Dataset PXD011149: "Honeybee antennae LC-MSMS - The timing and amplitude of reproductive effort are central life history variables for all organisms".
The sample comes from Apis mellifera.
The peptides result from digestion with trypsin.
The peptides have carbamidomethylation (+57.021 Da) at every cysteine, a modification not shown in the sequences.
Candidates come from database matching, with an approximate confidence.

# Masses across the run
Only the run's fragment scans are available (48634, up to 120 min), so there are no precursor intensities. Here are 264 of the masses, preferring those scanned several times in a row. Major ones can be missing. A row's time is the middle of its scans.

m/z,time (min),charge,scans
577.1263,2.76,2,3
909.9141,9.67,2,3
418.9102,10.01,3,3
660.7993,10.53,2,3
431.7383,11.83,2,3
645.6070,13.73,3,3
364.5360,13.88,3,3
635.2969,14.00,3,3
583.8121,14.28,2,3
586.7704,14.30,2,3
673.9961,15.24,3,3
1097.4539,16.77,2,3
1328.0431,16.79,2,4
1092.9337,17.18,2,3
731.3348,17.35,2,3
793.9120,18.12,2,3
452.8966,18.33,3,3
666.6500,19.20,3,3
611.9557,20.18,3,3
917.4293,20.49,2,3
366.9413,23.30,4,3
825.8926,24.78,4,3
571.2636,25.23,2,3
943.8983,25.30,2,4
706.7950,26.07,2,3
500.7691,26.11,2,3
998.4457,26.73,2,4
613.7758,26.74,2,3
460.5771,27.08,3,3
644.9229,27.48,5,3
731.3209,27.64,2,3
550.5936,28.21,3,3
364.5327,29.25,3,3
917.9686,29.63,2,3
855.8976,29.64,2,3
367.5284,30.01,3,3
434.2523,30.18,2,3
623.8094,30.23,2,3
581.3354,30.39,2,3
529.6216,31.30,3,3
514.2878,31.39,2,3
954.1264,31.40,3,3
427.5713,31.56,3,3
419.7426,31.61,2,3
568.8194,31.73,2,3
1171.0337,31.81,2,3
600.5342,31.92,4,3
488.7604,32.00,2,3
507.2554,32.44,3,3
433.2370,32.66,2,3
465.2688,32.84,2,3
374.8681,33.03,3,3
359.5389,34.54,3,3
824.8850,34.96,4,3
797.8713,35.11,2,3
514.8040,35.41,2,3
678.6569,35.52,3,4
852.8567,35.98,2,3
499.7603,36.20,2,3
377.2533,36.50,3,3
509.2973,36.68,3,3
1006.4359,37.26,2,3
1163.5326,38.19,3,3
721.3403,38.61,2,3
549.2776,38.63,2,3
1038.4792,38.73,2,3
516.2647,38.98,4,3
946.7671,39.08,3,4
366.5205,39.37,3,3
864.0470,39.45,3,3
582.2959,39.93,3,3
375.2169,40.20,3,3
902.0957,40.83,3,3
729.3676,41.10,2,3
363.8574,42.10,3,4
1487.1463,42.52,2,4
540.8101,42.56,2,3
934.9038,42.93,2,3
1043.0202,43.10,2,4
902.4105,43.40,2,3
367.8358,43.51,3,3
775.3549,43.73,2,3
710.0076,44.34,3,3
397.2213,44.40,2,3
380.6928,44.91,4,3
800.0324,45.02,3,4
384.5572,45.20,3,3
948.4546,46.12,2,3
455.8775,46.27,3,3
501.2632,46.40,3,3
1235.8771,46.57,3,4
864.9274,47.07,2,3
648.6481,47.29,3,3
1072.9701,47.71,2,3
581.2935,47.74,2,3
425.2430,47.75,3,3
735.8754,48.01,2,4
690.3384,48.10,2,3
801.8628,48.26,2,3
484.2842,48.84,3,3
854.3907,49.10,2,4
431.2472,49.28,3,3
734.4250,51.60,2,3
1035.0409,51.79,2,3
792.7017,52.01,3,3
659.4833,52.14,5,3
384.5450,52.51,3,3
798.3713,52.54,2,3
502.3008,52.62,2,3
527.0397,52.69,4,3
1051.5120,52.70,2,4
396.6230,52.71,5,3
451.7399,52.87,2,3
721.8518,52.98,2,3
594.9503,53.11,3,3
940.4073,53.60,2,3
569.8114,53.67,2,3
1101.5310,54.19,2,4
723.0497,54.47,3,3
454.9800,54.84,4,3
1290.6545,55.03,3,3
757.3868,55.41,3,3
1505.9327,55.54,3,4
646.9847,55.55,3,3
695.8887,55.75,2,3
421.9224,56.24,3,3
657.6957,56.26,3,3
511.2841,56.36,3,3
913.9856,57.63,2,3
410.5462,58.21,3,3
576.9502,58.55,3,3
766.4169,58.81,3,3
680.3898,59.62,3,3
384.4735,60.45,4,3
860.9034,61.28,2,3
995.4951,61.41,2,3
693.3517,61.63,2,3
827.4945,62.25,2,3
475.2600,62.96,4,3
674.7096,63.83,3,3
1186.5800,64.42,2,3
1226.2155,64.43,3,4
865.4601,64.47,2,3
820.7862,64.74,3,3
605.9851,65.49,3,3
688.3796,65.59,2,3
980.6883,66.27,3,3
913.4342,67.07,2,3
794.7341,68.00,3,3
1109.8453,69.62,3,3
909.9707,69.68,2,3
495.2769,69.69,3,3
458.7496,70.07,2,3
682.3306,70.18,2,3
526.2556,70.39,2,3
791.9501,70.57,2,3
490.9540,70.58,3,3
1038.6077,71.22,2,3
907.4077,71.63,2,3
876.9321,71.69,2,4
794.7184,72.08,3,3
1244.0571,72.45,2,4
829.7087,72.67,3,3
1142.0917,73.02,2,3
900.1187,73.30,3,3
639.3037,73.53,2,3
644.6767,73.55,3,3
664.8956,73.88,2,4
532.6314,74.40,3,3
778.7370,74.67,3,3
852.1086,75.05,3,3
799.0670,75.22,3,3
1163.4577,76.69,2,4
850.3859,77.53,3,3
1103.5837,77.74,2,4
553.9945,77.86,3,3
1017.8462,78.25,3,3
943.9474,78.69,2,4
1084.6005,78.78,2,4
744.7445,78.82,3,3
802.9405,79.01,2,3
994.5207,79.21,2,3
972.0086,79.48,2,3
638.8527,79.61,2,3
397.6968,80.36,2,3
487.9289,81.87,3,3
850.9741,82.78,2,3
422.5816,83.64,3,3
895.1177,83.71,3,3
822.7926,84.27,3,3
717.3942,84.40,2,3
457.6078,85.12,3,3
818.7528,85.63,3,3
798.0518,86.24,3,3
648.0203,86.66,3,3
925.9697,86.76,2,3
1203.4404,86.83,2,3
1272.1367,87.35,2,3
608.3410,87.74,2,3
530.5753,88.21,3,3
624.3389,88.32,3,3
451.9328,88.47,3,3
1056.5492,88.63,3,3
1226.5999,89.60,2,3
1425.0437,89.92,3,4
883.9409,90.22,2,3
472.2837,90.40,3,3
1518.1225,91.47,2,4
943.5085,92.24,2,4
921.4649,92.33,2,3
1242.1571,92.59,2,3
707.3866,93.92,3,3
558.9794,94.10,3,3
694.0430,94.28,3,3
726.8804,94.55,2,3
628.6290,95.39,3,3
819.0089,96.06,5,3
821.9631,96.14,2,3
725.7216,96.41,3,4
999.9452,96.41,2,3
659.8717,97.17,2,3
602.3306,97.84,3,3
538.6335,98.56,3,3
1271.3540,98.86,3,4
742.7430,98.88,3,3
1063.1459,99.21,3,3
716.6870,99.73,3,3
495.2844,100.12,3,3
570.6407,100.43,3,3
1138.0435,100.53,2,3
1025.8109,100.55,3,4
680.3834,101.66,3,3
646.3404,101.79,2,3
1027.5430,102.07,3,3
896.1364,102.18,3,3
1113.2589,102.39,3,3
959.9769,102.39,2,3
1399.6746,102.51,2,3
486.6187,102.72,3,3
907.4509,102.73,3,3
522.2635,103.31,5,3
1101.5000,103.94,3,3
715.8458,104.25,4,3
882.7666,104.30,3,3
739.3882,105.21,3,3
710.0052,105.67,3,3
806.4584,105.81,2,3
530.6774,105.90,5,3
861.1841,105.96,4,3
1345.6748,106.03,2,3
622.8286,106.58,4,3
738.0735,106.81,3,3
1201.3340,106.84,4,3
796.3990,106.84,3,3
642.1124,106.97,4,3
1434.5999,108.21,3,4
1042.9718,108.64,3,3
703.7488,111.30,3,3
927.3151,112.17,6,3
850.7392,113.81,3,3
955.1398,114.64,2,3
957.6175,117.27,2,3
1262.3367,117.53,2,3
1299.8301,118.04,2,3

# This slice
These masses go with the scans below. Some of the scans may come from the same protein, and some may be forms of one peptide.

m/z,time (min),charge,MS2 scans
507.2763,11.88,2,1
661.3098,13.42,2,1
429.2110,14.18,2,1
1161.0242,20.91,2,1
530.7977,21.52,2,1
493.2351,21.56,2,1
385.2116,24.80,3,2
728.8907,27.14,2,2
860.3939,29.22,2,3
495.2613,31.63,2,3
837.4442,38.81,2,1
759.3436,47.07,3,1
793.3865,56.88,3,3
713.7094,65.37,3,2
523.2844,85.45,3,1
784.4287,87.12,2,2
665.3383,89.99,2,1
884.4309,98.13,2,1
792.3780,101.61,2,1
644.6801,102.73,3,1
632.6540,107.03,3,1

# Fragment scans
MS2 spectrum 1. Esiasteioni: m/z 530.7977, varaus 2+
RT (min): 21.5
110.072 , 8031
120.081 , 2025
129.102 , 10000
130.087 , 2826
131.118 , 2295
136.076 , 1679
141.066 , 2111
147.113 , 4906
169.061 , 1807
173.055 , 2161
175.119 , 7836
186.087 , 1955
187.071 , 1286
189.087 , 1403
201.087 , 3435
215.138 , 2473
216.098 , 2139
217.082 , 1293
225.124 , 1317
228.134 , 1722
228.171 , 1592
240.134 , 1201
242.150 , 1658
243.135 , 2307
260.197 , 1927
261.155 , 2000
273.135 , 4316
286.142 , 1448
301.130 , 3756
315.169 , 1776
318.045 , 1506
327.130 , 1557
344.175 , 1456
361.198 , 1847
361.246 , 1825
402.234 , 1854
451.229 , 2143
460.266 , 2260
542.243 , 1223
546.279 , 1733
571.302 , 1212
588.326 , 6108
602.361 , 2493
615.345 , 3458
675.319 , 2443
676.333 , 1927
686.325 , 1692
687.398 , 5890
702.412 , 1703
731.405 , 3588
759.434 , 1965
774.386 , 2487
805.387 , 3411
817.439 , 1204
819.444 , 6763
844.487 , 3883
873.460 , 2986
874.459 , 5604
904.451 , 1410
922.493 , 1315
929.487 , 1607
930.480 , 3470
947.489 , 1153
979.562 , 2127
Match: IQTDLETIK (0.99)
Fragment assignments: y1 (147.113), y2 (260.197), y3 (361.246), y7 (819.444), b2 (242.150), b5 (571.302), y1-H2O (129.102), y1-NH3 (130.087), y8-H2O (929.487), y8-NH3 (930.480), b2-NH3 (225.124)

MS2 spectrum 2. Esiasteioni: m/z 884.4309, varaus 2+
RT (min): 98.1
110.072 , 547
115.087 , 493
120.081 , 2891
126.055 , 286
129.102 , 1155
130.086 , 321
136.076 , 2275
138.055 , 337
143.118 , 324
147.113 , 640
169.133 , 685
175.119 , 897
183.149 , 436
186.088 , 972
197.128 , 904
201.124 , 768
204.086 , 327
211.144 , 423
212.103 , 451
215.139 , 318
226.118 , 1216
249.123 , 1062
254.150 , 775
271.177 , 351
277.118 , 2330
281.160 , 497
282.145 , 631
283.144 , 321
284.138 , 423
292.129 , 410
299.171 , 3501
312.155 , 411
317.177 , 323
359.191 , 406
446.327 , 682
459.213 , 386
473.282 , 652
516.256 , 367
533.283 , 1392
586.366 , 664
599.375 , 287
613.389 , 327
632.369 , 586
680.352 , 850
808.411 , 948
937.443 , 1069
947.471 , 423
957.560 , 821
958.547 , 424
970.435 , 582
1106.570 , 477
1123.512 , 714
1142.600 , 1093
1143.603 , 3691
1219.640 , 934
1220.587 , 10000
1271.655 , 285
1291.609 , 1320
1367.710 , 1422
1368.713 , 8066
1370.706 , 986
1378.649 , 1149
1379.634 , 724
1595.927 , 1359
Match: FELSAPWEQFPNFR (0.99)
Fragment assignments: y1 (175.119), y4 (533.283), y5 (680.352), y6 (808.411), y7 (937.443), y9 (1220.587), y10 (1291.609), y11 (1378.649), b2 (277.118), y4-NH3 (516.256), a2 (249.123), imm F (120.081)

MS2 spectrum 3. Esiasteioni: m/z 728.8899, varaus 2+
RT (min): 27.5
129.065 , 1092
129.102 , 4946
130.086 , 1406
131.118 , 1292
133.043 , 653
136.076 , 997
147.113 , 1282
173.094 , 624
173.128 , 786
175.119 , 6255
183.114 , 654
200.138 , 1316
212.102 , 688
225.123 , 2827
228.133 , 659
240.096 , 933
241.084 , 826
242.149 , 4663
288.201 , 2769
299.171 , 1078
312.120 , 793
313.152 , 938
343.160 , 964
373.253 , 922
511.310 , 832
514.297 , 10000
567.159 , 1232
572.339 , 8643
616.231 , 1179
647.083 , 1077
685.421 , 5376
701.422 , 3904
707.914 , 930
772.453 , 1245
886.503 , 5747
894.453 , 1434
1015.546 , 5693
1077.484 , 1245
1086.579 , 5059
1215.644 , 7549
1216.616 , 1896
Match: LQEAENATNLVVR (0.99)
Fragment assignments: y1 (175.119), y3 (373.253), y6 (701.422), y7 (772.453), y8 (886.503), y9 (1015.546), y10 (1086.579), y11 (1215.644), b2 (242.149), b2-NH3 (225.123), internal-NL-CO (200.138), internal-NL (228.133)

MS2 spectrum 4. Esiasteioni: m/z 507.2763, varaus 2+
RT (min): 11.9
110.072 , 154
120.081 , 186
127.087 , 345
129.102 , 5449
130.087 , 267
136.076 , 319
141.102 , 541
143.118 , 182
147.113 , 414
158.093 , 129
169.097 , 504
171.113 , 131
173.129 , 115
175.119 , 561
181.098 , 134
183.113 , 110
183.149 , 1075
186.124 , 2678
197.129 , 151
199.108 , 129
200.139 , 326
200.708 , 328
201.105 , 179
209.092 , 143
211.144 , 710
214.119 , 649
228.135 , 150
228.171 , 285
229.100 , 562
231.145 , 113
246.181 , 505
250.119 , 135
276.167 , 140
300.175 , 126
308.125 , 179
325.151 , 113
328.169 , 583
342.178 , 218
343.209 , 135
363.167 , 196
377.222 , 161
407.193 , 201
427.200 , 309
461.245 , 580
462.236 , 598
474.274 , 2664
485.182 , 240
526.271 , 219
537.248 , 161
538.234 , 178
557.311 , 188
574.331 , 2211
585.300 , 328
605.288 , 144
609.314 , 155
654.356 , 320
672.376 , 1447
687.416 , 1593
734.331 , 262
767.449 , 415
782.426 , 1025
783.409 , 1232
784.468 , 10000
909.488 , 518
Match: NVQPTPMVK (0.99)
Fragment assignments: y1 (147.113), y2 (246.181), y3 (377.222), y4 (474.274), y6 (672.376), b2 (214.119), b3 (342.178), y1-H2O (129.102), y1-NH3 (130.087), y5-H2O (557.311), y7-H2O (782.426), y7-NH3 (783.409), b3-NH3 (325.151), a2 (186.124), internal-PMV (328.169), internal-PTPM (427.200), internal-PTPMV (526.271)
Further peaks fit a co-eluting peptide: VKPLLNATR (2+, m/z 506.32): y1 (175.119), b2 (228.171), y2 (276.167), y4 (461.245), y5 (574.331), y6 (687.416), y7 (784.468)

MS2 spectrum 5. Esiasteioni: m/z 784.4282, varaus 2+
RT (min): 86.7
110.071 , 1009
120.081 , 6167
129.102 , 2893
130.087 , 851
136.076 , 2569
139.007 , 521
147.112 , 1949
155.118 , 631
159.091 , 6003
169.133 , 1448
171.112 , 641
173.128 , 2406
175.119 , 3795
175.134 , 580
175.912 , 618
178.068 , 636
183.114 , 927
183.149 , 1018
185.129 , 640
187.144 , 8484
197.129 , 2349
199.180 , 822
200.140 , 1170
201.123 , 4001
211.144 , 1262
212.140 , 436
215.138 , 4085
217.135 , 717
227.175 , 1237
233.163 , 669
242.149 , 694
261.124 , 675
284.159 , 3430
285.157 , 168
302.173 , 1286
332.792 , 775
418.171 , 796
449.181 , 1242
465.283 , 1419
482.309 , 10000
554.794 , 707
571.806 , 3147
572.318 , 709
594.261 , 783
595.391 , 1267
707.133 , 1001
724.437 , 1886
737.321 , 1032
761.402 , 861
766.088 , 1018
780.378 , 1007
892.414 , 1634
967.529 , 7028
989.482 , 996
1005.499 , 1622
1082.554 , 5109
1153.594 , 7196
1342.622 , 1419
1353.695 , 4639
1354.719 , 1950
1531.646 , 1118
Match: TISIADGWELPPLR (0.99)
Fragment assignments: y1 (175.119), y4 (482.309), y5 (595.391), y6 (724.437), y8 (967.529), y9 (1082.554), y10 (1153.594), y12 (1353.695), b2 (215.138), b3 (302.173), y4-NH3 (465.283), b2-H2O (197.129), b3-H2O (284.159), a2 (187.144), internal-IS-CO (173.128), internal-IS-H2O (183.114), internal-LP-CO (183.149), internal-IA (185.129), internal-IS (201.123), internal-LP (211.144), imm W (159.091)

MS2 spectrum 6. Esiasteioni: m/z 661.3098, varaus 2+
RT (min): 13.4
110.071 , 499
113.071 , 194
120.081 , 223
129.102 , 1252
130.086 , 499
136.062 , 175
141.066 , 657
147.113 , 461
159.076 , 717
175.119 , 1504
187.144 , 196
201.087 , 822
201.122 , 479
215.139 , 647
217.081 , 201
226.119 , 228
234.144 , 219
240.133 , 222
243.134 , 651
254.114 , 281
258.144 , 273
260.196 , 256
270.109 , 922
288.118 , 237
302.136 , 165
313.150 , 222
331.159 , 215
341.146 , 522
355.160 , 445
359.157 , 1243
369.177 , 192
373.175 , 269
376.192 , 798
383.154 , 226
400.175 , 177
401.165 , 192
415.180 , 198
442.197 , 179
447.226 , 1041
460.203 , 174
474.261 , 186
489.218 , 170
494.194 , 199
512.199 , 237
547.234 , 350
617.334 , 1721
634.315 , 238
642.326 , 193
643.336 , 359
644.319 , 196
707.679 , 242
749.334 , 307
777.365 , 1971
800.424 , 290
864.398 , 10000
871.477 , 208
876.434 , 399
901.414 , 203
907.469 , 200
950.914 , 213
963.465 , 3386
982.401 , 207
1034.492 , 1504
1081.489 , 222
Match: GTEAVSCGLAGSGR (0.99)
Fragment assignments: y1 (175.119), y4 (376.192), y5 (447.226), y7 (617.334), y8 (777.365), y9 (864.398), y10 (963.465), y11 (1034.492), b2 (159.076), b3 (288.118), b4 (359.157), b2-H2O (141.066), b3-H2O (270.109), b4-H2O (341.146), a4 (331.159), internal-EA (201.087), internal-AVS-H2O (240.133), internal-AVS (258.144), internal-TEA (302.136)

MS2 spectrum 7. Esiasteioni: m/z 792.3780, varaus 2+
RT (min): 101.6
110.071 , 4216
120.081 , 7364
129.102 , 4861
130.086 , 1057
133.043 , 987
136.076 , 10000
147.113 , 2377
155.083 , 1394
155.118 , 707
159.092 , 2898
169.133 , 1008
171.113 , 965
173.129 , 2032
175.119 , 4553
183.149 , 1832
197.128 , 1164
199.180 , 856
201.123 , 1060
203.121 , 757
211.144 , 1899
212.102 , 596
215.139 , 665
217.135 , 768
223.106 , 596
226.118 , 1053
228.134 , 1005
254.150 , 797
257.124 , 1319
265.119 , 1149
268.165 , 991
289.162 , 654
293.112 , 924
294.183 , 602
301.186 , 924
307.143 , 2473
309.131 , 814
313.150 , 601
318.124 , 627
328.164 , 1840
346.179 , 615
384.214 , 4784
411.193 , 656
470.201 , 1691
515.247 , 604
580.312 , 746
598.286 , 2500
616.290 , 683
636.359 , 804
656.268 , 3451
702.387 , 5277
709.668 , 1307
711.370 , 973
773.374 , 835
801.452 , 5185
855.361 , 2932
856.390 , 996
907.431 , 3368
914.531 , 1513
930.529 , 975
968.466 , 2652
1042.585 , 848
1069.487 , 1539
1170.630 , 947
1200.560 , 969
Match: no reliable match

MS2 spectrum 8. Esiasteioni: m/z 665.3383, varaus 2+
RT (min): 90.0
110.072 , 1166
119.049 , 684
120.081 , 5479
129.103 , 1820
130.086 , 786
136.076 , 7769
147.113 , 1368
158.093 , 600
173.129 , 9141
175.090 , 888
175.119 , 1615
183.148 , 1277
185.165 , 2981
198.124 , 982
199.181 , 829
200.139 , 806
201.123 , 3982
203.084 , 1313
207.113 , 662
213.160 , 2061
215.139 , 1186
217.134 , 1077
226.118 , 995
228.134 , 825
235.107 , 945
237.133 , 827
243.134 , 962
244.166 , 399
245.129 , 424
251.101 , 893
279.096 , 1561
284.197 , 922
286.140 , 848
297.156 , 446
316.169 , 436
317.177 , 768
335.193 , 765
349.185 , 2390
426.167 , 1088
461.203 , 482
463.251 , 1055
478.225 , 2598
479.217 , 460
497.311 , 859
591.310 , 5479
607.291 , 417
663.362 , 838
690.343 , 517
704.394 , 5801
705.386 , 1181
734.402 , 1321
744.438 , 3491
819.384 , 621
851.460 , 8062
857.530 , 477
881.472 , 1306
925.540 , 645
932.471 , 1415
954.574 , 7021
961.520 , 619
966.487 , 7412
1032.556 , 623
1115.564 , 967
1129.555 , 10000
Match: SLYDFLLESSR (0.99)
Fragment assignments: y1 (175.119), y3 (349.185), y4 (478.225), y5 (591.310), y6 (704.394), y7 (851.460), y8 (966.487), y9 (1129.555), b2 (201.123), b4 (479.217), y1-NH3 (158.093), b4-H2O (461.203), a2 (173.129), internal-LE-CO (215.139), internal-LE (243.134), internal-YD-CO (251.101), internal-YD (279.096), internal-YDF (426.167), imm F (120.081), imm Y (136.076)

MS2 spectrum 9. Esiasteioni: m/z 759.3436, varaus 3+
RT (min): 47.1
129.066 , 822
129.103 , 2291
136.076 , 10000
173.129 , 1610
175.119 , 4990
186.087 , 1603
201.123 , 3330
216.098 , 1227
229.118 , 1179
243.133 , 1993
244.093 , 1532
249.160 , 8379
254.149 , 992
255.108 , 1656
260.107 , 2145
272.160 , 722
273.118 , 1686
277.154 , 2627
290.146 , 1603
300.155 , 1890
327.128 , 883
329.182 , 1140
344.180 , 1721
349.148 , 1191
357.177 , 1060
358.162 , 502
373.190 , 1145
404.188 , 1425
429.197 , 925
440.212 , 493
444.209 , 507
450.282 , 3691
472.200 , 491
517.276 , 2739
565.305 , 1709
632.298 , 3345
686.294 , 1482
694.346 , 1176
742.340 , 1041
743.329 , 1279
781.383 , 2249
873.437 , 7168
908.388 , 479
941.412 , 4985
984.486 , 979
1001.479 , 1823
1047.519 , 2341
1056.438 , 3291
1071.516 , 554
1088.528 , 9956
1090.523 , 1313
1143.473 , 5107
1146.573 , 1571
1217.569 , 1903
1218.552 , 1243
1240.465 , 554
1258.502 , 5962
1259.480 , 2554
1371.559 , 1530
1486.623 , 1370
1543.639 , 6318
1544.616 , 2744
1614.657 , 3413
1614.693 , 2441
Match: IYGQSLAGDIDSDCSEDFKR (0.99)
Fragment assignments: y1 (175.119), y3 (450.282), y4 (565.305), y5 (694.346), y6 (781.383), y7 (941.412), y8 (1056.438), y9 (1143.473), y10 (1258.502), y11^2 (686.294), y12 (1486.623), y13 (1543.639), y14 (1614.657), b2 (277.154), a2 (249.160), internal-AG (129.066), internal-SL-CO (173.129), internal-GQ (186.087), internal-SL (201.123), internal-QS (216.098), internal-DI (229.118), internal-AGD (244.093), internal-SLA-H2O (254.149), internal-GQS-H2O (255.108), internal-SLA (272.160), internal-GQS (273.118), internal-QSL (329.182), internal-YGQ (349.148), internal-LAGD (357.177), imm Y (136.076)
Further peaks fit a co-eluting peptide: ADLESQLQDLNDR (2+, m/z 758.87): y2 (290.146), b3 (300.155), y3 (404.188), b4 (429.197), y4 (517.276), y5 (632.298), y7 (873.437), y9 (1088.528), y10 (1217.569)

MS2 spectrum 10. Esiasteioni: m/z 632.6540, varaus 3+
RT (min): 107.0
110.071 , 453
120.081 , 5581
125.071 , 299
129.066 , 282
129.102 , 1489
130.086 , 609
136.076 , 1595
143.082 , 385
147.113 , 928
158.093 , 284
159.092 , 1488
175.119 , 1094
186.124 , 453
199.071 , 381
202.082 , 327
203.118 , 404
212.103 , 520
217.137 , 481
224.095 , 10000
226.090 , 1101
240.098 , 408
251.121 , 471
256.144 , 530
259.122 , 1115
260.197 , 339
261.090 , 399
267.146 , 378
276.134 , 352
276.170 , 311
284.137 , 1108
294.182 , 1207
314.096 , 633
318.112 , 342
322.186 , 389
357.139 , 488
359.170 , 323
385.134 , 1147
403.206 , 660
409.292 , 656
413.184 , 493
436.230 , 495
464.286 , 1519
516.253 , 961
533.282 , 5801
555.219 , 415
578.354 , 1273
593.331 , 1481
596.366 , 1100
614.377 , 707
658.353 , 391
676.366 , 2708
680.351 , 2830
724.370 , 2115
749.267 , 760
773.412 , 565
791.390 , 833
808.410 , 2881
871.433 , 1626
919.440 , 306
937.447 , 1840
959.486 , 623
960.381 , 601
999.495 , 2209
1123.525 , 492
Against scan 2, this peptide measures about 128.09 Da heavier. The peaks in common include scan 2's y1, y4, y5, y6 and y7.
Match: KFELSAPWEQFPNFR (0.99)
Fragment assignments: y1 (175.119), y2 (322.186), y3 (436.230), y4 (533.282), y4^2 (267.146), y5 (680.351), y6 (808.410), y7 (937.447), y8 (1123.525), b2 (276.170), b6 (676.366), b7 (773.412), y1-NH3 (158.093), y4-NH3 (516.253), y6-NH3 (791.390), y7-H2O (919.440), b6-H2O (658.353), internal-PN (212.103), internal-PW-CO (256.144), internal-QF (276.134), internal-PW (284.137), internal-FPN (359.170), internal-PWE (413.184), imm F (120.081), imm W (159.092)
Further peaks fit a co-eluting peptide: ESDAYNSMGAFMEGLFK (3+, m/z 632.94): y1 (147.113), y2 (294.182), y4 (464.286), y5 (593.331), y6 (724.370), y7 (871.433), y9 (999.495)

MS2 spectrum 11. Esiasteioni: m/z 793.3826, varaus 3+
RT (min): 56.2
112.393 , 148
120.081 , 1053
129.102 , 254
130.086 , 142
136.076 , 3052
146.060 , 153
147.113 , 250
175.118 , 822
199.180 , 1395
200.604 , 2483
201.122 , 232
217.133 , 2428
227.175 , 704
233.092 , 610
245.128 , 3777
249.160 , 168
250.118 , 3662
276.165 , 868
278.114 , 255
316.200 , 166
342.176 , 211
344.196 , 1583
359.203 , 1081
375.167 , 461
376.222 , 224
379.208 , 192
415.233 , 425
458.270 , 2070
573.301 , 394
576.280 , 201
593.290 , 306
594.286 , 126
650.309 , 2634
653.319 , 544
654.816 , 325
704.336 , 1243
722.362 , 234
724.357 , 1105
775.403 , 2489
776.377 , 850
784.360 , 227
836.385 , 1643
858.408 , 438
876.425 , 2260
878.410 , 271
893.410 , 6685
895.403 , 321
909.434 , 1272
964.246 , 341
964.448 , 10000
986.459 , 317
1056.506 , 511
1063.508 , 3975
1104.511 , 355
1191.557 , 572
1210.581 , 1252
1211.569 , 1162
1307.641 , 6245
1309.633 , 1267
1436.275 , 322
Match: LHQNTQYTSLSDITAMDVPSR picked at isotope +1 (0.50) or LHQNTQ[Deamidated]YTSLSDITAMDVPSR (0.20) or LHQN[Deamidated]TQYTSLSDITAMDVPSR (0.20)
Fragment assignments under the best match: y1 (175.118), y3 (359.203), y4 (458.270), y5 (573.301), y6 (704.336), y8 (876.425), y11 (1191.557), b3 (379.208), b6 (722.362), b8 (986.459), y2-NH3 (245.128), y3-NH3 (342.176), y8-H2O (858.408), b5-H2O (576.280), imm Y (136.076)

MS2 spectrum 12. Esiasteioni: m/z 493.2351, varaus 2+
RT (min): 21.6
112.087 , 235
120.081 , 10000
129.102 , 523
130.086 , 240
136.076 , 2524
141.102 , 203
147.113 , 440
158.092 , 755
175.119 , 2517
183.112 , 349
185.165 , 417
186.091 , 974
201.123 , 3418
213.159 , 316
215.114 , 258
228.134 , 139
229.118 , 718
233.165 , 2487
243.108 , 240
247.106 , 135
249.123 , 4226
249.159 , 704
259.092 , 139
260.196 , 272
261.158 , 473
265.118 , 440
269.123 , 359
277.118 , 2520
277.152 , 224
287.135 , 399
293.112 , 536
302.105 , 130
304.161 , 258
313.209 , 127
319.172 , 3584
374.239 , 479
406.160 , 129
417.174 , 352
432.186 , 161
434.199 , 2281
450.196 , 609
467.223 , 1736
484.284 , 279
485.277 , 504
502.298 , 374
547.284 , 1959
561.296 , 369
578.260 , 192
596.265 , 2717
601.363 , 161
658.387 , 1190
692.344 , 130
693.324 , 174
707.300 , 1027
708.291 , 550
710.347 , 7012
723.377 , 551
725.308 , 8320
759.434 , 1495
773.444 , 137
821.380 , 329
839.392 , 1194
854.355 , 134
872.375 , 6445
Match: IFEEYER (0.99)
Fragment assignments: y1 (175.119), y2 (304.161), y3 (467.223), y4 (596.265), y5 (725.308), y6 (872.375), b2 (261.158), y1-NH3 (158.092), y2-NH3 (287.135), y3-NH3 (450.196), y4-H2O (578.260), y5-H2O (707.300), a2 (233.165), internal-FE-CO (249.123), internal-EE (259.092), internal-EY-CO (265.118), internal-FE (277.118), internal-EY (293.112), internal-FEE (406.160), imm R-NH3 (112.087), imm F (120.081), imm Y (136.076)

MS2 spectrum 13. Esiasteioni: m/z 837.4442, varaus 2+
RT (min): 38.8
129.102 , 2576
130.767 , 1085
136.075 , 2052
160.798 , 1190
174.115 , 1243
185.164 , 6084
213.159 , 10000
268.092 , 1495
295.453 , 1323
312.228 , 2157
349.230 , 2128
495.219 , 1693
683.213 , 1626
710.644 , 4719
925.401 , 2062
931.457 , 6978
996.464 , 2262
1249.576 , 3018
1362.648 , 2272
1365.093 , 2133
Match: VLVLCGTPTEETLNK (0.90)
Fragment assignments: y8 (931.457), y11 (1249.576), y12 (1362.648), b2 (213.159), b3 (312.228), y1-H2O (129.102), a2 (185.164)

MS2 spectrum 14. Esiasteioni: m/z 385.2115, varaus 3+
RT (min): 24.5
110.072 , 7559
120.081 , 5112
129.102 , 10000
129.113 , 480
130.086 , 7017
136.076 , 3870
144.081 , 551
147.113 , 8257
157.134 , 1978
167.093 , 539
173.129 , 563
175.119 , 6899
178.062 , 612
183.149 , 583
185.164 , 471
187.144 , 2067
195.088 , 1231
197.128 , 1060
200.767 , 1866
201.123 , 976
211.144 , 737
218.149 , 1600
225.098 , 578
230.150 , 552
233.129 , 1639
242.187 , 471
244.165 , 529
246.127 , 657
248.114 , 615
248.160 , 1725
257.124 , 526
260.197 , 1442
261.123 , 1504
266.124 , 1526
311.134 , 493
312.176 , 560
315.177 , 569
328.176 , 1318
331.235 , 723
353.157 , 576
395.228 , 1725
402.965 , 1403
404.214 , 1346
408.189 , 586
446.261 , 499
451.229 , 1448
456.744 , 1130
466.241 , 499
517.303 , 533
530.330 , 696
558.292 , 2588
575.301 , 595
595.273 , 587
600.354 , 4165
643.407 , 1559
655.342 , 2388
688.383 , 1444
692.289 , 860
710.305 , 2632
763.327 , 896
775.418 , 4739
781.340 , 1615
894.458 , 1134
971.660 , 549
Match: LAGHSLEDAIK (0.99)
Fragment assignments: y1 (147.113), y2 (260.197), y3 (331.235), y4 (446.261), y5 (575.301), y6 (688.383), y7 (775.418), y8^2 (456.744), b5 (466.241), y1-H2O (129.102), y1-NH3 (130.086), y2-H2O (242.187), a2 (157.134), internal-AGH (266.124), internal-AGHS (353.157), imm H (110.072)

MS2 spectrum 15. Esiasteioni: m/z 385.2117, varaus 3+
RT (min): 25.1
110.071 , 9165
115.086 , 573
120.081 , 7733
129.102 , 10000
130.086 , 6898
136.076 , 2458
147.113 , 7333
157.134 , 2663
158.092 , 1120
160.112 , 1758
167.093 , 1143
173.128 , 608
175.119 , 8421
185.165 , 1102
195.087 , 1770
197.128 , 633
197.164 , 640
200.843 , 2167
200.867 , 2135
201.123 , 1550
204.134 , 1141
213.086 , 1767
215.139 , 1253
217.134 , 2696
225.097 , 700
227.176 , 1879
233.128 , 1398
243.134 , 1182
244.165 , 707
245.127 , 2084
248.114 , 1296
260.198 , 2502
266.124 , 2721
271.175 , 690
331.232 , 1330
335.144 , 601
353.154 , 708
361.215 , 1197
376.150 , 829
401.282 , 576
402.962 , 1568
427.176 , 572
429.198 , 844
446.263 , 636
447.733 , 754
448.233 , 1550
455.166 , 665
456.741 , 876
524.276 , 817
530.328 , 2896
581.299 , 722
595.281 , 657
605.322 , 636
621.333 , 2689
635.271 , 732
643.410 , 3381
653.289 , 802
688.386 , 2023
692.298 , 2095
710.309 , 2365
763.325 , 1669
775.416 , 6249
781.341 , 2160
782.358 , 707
Same precursor as scan 14. The peaks in common include that scan's y1, y2, y3, y4, y6, y7 and y8^2.
Match: LAGHSLEDAIK (0.99)
Fragment assignments: y1 (147.113), y2 (260.198), y3 (331.232), y4 (446.263), y6 (688.386), y7 (775.416), y8^2 (456.741), y1-H2O (129.102), y1-NH3 (130.086), y8-H2O^2 (447.733), b5-H2O (448.233), a2 (157.134), internal-AGH (266.124), internal-AGHS (353.154), internal-LEDA (429.198), imm H (110.071)

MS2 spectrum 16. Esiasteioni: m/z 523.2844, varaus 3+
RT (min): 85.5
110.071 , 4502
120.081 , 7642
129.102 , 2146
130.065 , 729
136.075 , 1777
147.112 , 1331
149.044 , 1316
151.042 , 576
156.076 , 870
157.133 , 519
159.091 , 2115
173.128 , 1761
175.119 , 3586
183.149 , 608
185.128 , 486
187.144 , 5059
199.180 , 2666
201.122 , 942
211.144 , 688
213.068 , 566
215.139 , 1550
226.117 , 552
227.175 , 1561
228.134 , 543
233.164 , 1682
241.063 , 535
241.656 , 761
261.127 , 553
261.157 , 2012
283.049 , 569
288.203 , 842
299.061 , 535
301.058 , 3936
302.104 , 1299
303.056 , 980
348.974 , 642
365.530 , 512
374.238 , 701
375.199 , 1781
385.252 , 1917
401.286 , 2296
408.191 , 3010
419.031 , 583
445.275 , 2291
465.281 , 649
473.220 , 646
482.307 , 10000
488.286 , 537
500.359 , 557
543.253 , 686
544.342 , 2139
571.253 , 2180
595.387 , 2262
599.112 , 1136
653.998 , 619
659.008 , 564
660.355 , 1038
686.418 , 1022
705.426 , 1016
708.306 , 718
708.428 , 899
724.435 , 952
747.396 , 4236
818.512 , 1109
The same neutral mass as scan 5, in a different charge state. Recurring here: that scan's b2, y1, y4, y5 and y6.
Match: TISIADGWELPPLR (0.90)
Fragment assignments: y1 (175.119), y2 (288.203), y3 (385.252), y4 (482.307), y4^2 (241.656), y5 (595.387), y6 (724.435), b2 (215.139), y4-NH3 (465.281), a2 (187.144), imm W (159.091)

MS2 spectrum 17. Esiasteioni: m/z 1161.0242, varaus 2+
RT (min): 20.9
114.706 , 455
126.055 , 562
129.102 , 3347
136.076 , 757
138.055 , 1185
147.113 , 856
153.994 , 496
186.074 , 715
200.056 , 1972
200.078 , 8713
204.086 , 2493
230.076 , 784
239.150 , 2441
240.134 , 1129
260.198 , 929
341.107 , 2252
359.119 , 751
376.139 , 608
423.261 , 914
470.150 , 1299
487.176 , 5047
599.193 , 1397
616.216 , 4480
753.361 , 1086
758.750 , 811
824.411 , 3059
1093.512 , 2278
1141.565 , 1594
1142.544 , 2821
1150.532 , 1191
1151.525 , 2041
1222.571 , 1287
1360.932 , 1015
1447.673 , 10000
Match: unknown

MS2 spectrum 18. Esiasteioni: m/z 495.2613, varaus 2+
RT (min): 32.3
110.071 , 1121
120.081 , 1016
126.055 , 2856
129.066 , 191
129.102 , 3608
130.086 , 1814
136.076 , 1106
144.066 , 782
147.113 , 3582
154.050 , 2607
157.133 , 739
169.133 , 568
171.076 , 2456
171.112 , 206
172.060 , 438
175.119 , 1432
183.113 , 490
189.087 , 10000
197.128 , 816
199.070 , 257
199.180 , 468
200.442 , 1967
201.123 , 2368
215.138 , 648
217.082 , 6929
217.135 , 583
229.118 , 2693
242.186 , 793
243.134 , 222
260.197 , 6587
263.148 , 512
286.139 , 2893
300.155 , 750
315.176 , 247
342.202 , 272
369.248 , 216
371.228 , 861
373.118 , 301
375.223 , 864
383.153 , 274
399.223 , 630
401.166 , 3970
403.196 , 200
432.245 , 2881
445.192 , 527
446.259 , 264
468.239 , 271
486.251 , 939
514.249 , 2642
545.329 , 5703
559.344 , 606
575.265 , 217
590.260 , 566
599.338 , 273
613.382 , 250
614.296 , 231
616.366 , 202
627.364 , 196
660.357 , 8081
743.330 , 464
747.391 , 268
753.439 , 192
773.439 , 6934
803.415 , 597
Match: SEIDLGDIK (0.99)
Fragment assignments: y1 (147.113), y2 (260.197), y3 (375.223), y4 (432.245), y5 (545.329), y6 (660.357), y7 (773.439), b2 (217.082), b4 (445.192), y1-H2O (129.102), y1-NH3 (130.086), y2-H2O (242.186), b2-H2O (199.070), a2 (189.087), precursor-H2O^2 (486.251), internal-LG (171.112), internal-ID-CO (201.123), internal-EI-CO (215.138), internal-ID (229.118), internal-EI (243.134), internal-DLG (286.139), internal-IDL (342.202), internal-IDLG (399.223), internal-DLGD (401.166)

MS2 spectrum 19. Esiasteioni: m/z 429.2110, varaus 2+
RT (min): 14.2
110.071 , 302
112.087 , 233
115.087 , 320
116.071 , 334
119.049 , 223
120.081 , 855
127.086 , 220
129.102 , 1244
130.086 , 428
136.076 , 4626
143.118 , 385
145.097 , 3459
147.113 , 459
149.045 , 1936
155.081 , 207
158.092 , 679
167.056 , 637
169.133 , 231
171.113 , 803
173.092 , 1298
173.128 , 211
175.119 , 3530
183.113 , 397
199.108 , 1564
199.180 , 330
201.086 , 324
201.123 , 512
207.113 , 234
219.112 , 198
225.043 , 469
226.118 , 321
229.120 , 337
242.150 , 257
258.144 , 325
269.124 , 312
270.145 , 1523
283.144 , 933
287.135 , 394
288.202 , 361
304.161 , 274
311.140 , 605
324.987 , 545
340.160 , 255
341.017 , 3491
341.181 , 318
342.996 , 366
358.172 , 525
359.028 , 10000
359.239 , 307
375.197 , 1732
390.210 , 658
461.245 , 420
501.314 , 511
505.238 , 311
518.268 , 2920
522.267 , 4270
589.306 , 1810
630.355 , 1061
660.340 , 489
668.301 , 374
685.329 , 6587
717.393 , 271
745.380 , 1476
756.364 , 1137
Match: TAYFAER (0.99)
Fragment assignments: y1 (175.119), y2 (304.161), y3 (375.197), y4 (522.267), y5 (685.329), y6 (756.364), b2 (173.092), y1-NH3 (158.092), y2-NH3 (287.135), y3-NH3 (358.172), y4-NH3 (505.238), y5-NH3 (668.301), b2-H2O (155.081), a2 (145.097), internal-AE (201.086), internal-FA (219.112), internal-YF-CO (283.144), internal-YF (311.140), imm R-NH3 (112.087), imm F (120.081), imm Y (136.076)

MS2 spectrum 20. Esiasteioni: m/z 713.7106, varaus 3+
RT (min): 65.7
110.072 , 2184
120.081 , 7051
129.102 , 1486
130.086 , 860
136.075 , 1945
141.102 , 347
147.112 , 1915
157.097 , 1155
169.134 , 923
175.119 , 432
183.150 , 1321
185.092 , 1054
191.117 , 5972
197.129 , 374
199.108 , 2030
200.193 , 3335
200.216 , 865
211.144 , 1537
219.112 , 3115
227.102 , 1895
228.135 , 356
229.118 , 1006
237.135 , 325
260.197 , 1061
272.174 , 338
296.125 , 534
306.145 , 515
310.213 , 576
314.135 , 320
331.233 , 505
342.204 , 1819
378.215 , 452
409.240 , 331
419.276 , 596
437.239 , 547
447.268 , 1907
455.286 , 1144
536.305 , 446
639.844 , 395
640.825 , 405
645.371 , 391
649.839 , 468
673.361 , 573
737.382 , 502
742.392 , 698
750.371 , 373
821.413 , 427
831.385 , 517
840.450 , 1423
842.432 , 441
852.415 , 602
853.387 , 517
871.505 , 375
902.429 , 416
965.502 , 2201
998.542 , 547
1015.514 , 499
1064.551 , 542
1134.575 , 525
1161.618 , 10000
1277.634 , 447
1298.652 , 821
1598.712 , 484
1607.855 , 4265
Match: AFSPEPIVHPVLDQYDAIK (0.99)
Fragment assignments: y1 (147.112), y2 (260.197), y3 (331.233), y6 (737.382), y7 (852.415), y8 (965.502), y9 (1064.551), y10 (1161.618), y11^2 (649.839), y14 (1607.855), b2 (219.112), b3 (306.145), y1-H2O (129.102), y1-NH3 (130.086), y11-H2O^2 (640.825), a2 (191.117), internal-SP-CO (157.097), internal-PV-CO (169.134), internal-PI-CO (183.150), internal-SP (185.092), internal-PV (197.129), internal-PE-CO (199.108), internal-PI (211.144), internal-PE (227.102), internal-LD (229.118), internal-VH (237.135), internal-SPE-H2O (296.125), internal-PIV (310.213), internal-SPE (314.135), internal-PEPI (437.239), internal-PIVH (447.268), internal-PEPIV (536.305), internal-PEPIVH (673.361), imm H (110.072), imm F (120.081), imm Y (136.075)

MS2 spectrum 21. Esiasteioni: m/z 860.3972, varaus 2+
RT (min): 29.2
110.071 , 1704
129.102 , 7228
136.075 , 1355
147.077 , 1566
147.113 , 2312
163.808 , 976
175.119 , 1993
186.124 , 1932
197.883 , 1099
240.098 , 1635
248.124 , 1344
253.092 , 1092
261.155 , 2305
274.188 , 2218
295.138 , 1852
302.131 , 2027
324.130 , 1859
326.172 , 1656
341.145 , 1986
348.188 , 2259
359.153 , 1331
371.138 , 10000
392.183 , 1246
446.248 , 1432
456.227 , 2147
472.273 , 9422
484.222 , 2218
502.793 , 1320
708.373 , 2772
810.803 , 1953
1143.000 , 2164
Match: unassigned

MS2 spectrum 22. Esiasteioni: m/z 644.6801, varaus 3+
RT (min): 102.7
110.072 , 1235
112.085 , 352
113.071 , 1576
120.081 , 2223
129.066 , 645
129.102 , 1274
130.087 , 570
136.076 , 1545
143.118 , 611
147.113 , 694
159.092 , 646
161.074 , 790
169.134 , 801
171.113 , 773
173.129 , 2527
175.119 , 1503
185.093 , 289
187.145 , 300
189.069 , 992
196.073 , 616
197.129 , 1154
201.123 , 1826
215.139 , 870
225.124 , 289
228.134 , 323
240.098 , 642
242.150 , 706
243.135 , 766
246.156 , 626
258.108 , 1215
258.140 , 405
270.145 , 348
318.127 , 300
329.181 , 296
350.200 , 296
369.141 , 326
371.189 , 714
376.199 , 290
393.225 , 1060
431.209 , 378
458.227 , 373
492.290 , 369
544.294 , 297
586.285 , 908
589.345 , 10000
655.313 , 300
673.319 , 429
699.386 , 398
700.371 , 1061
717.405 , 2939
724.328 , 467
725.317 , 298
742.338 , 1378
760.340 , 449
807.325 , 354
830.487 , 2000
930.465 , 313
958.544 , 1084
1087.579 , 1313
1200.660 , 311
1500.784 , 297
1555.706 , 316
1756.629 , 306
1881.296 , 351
Match: GMLTTDILEQIQPVFAR (0.99)
Fragment assignments: y1 (175.119), y2 (246.156), y3 (393.225), y4 (492.290), y5 (589.345), y6 (717.405), y7 (830.487), y8 (958.544), y9 (1087.579), y9^2 (544.294), y10 (1200.660), b2 (189.069), y3-NH3 (376.199), y6-NH3 (700.371), a2 (161.074), internal-PV-CO (169.134), internal-LT-CO (187.145), internal-PV (197.129), internal-LT (215.139), internal-LE-H2O (225.124), internal-EQ-H2O (240.098), internal-QI (242.150), internal-LE (243.135), internal-EQ (258.108), internal-TTD (318.127), internal-LEQ (371.189), imm F (120.081)

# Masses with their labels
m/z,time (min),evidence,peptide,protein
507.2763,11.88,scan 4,NVQPTPMVK,ATP-dependent (S)-NAD(P)H-hydrate dehydratase (A0A7M7H0Z5)
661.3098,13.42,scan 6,GTEAVSCGLAGSGR,ATP-dependent (S)-NAD(P)H-hydrate dehydratase (A0A7M7H0Z5)
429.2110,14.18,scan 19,TAYFAER,Annexin (A0A7M7TFN0)
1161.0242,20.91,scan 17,not assigned,-
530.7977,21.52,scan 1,IQTDLETIK,"NADH dehydrogenase [ubiquinone] iron-sulfur protein 3, mitochondrial (A0A7M7R5H1)"
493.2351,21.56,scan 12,IFEEYER,Annexin (A0A7M7TFN0)
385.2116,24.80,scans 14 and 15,LAGHSLEDAIK,Annexin (A0A7M7TFN0)
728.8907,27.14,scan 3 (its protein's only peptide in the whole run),LQEAENATNLVVR,Heparan-alpha-glucosaminide N-acetyltransferase isoform X1 (A0A7M7R9F8) (rests on one peptide)
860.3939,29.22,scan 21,not assigned,-
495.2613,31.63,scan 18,SEIDLGDIK,Annexin (A0A7M7TFN0)
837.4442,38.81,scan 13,VLVLCGTPTEETLNK,mitogen-activated protein kinase (A0A7M7GAL8)
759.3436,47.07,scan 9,IYGQSLAGDIDSDCSEDFKR,Annexin (A0A7M7TFN0)
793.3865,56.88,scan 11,LHQNTQYTSLSDITAMDVPSR picked at isotope +1 (uncertain),"NADH dehydrogenase [ubiquinone] iron-sulfur protein 3, mitochondrial (A0A7M7R5H1)"
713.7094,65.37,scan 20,AFSPEPIVHPVLDQYDAIK,ATP-dependent (S)-NAD(P)H-hydrate dehydratase (A0A7M7H0Z5)
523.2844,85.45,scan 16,TISIADGWELPPLR,PRA1 family protein (A0A7M7GAF2)
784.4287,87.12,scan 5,TISIADGWELPPLR,PRA1 family protein (A0A7M7GAF2)
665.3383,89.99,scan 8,SLYDFLLESSR,PRA1 family protein (A0A7M7GAF2)
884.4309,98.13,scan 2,FELSAPWEQFPNFR,"NADH dehydrogenase [ubiquinone] iron-sulfur protein 3, mitochondrial (A0A7M7R5H1)"
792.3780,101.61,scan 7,not assigned,-
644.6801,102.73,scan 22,GMLTTDILEQIQPVFAR,ATP-dependent (S)-NAD(P)H-hydrate dehydratase (A0A7M7H0Z5)
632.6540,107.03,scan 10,KFELSAPWEQFPNFR,"NADH dehydrogenase [ubiquinone] iron-sulfur protein 3, mitochondrial (A0A7M7R5H1)"

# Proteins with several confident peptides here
- Scans 1, 2, 10 and 11: 4 peptides of NADH dehydrogenase [ubiquinone] iron-sulfur protein 3, mitochondrial (411411, A0A7M7R5H1). These scans cover residues 49-57, 100-120 and 230-244 of its 261 residues.
- Scans 4, 6, 20 and 22: 4 peptides of ATP-dependent (S)-NAD(P)H-hydrate dehydratase (LOC550956, A0A7M7H0Z5). These scans cover residues 76-94, 179-187, 219-232 and 290-306 of its 314 residues.
- Scans 5, 8 and 16: 2 peptides of PRA1 family protein (410130, A0A7M7GAF2). These scans cover residues 4-28 of its 196 residues.
- Scans 9, 12, 14, 15, 18 and 19: 5 peptides of Annexin (LOC409533, A0A7M7TFN0). These scans cover residues 215-232, 254-260, 283-291 and 297-316 of its 323 residues.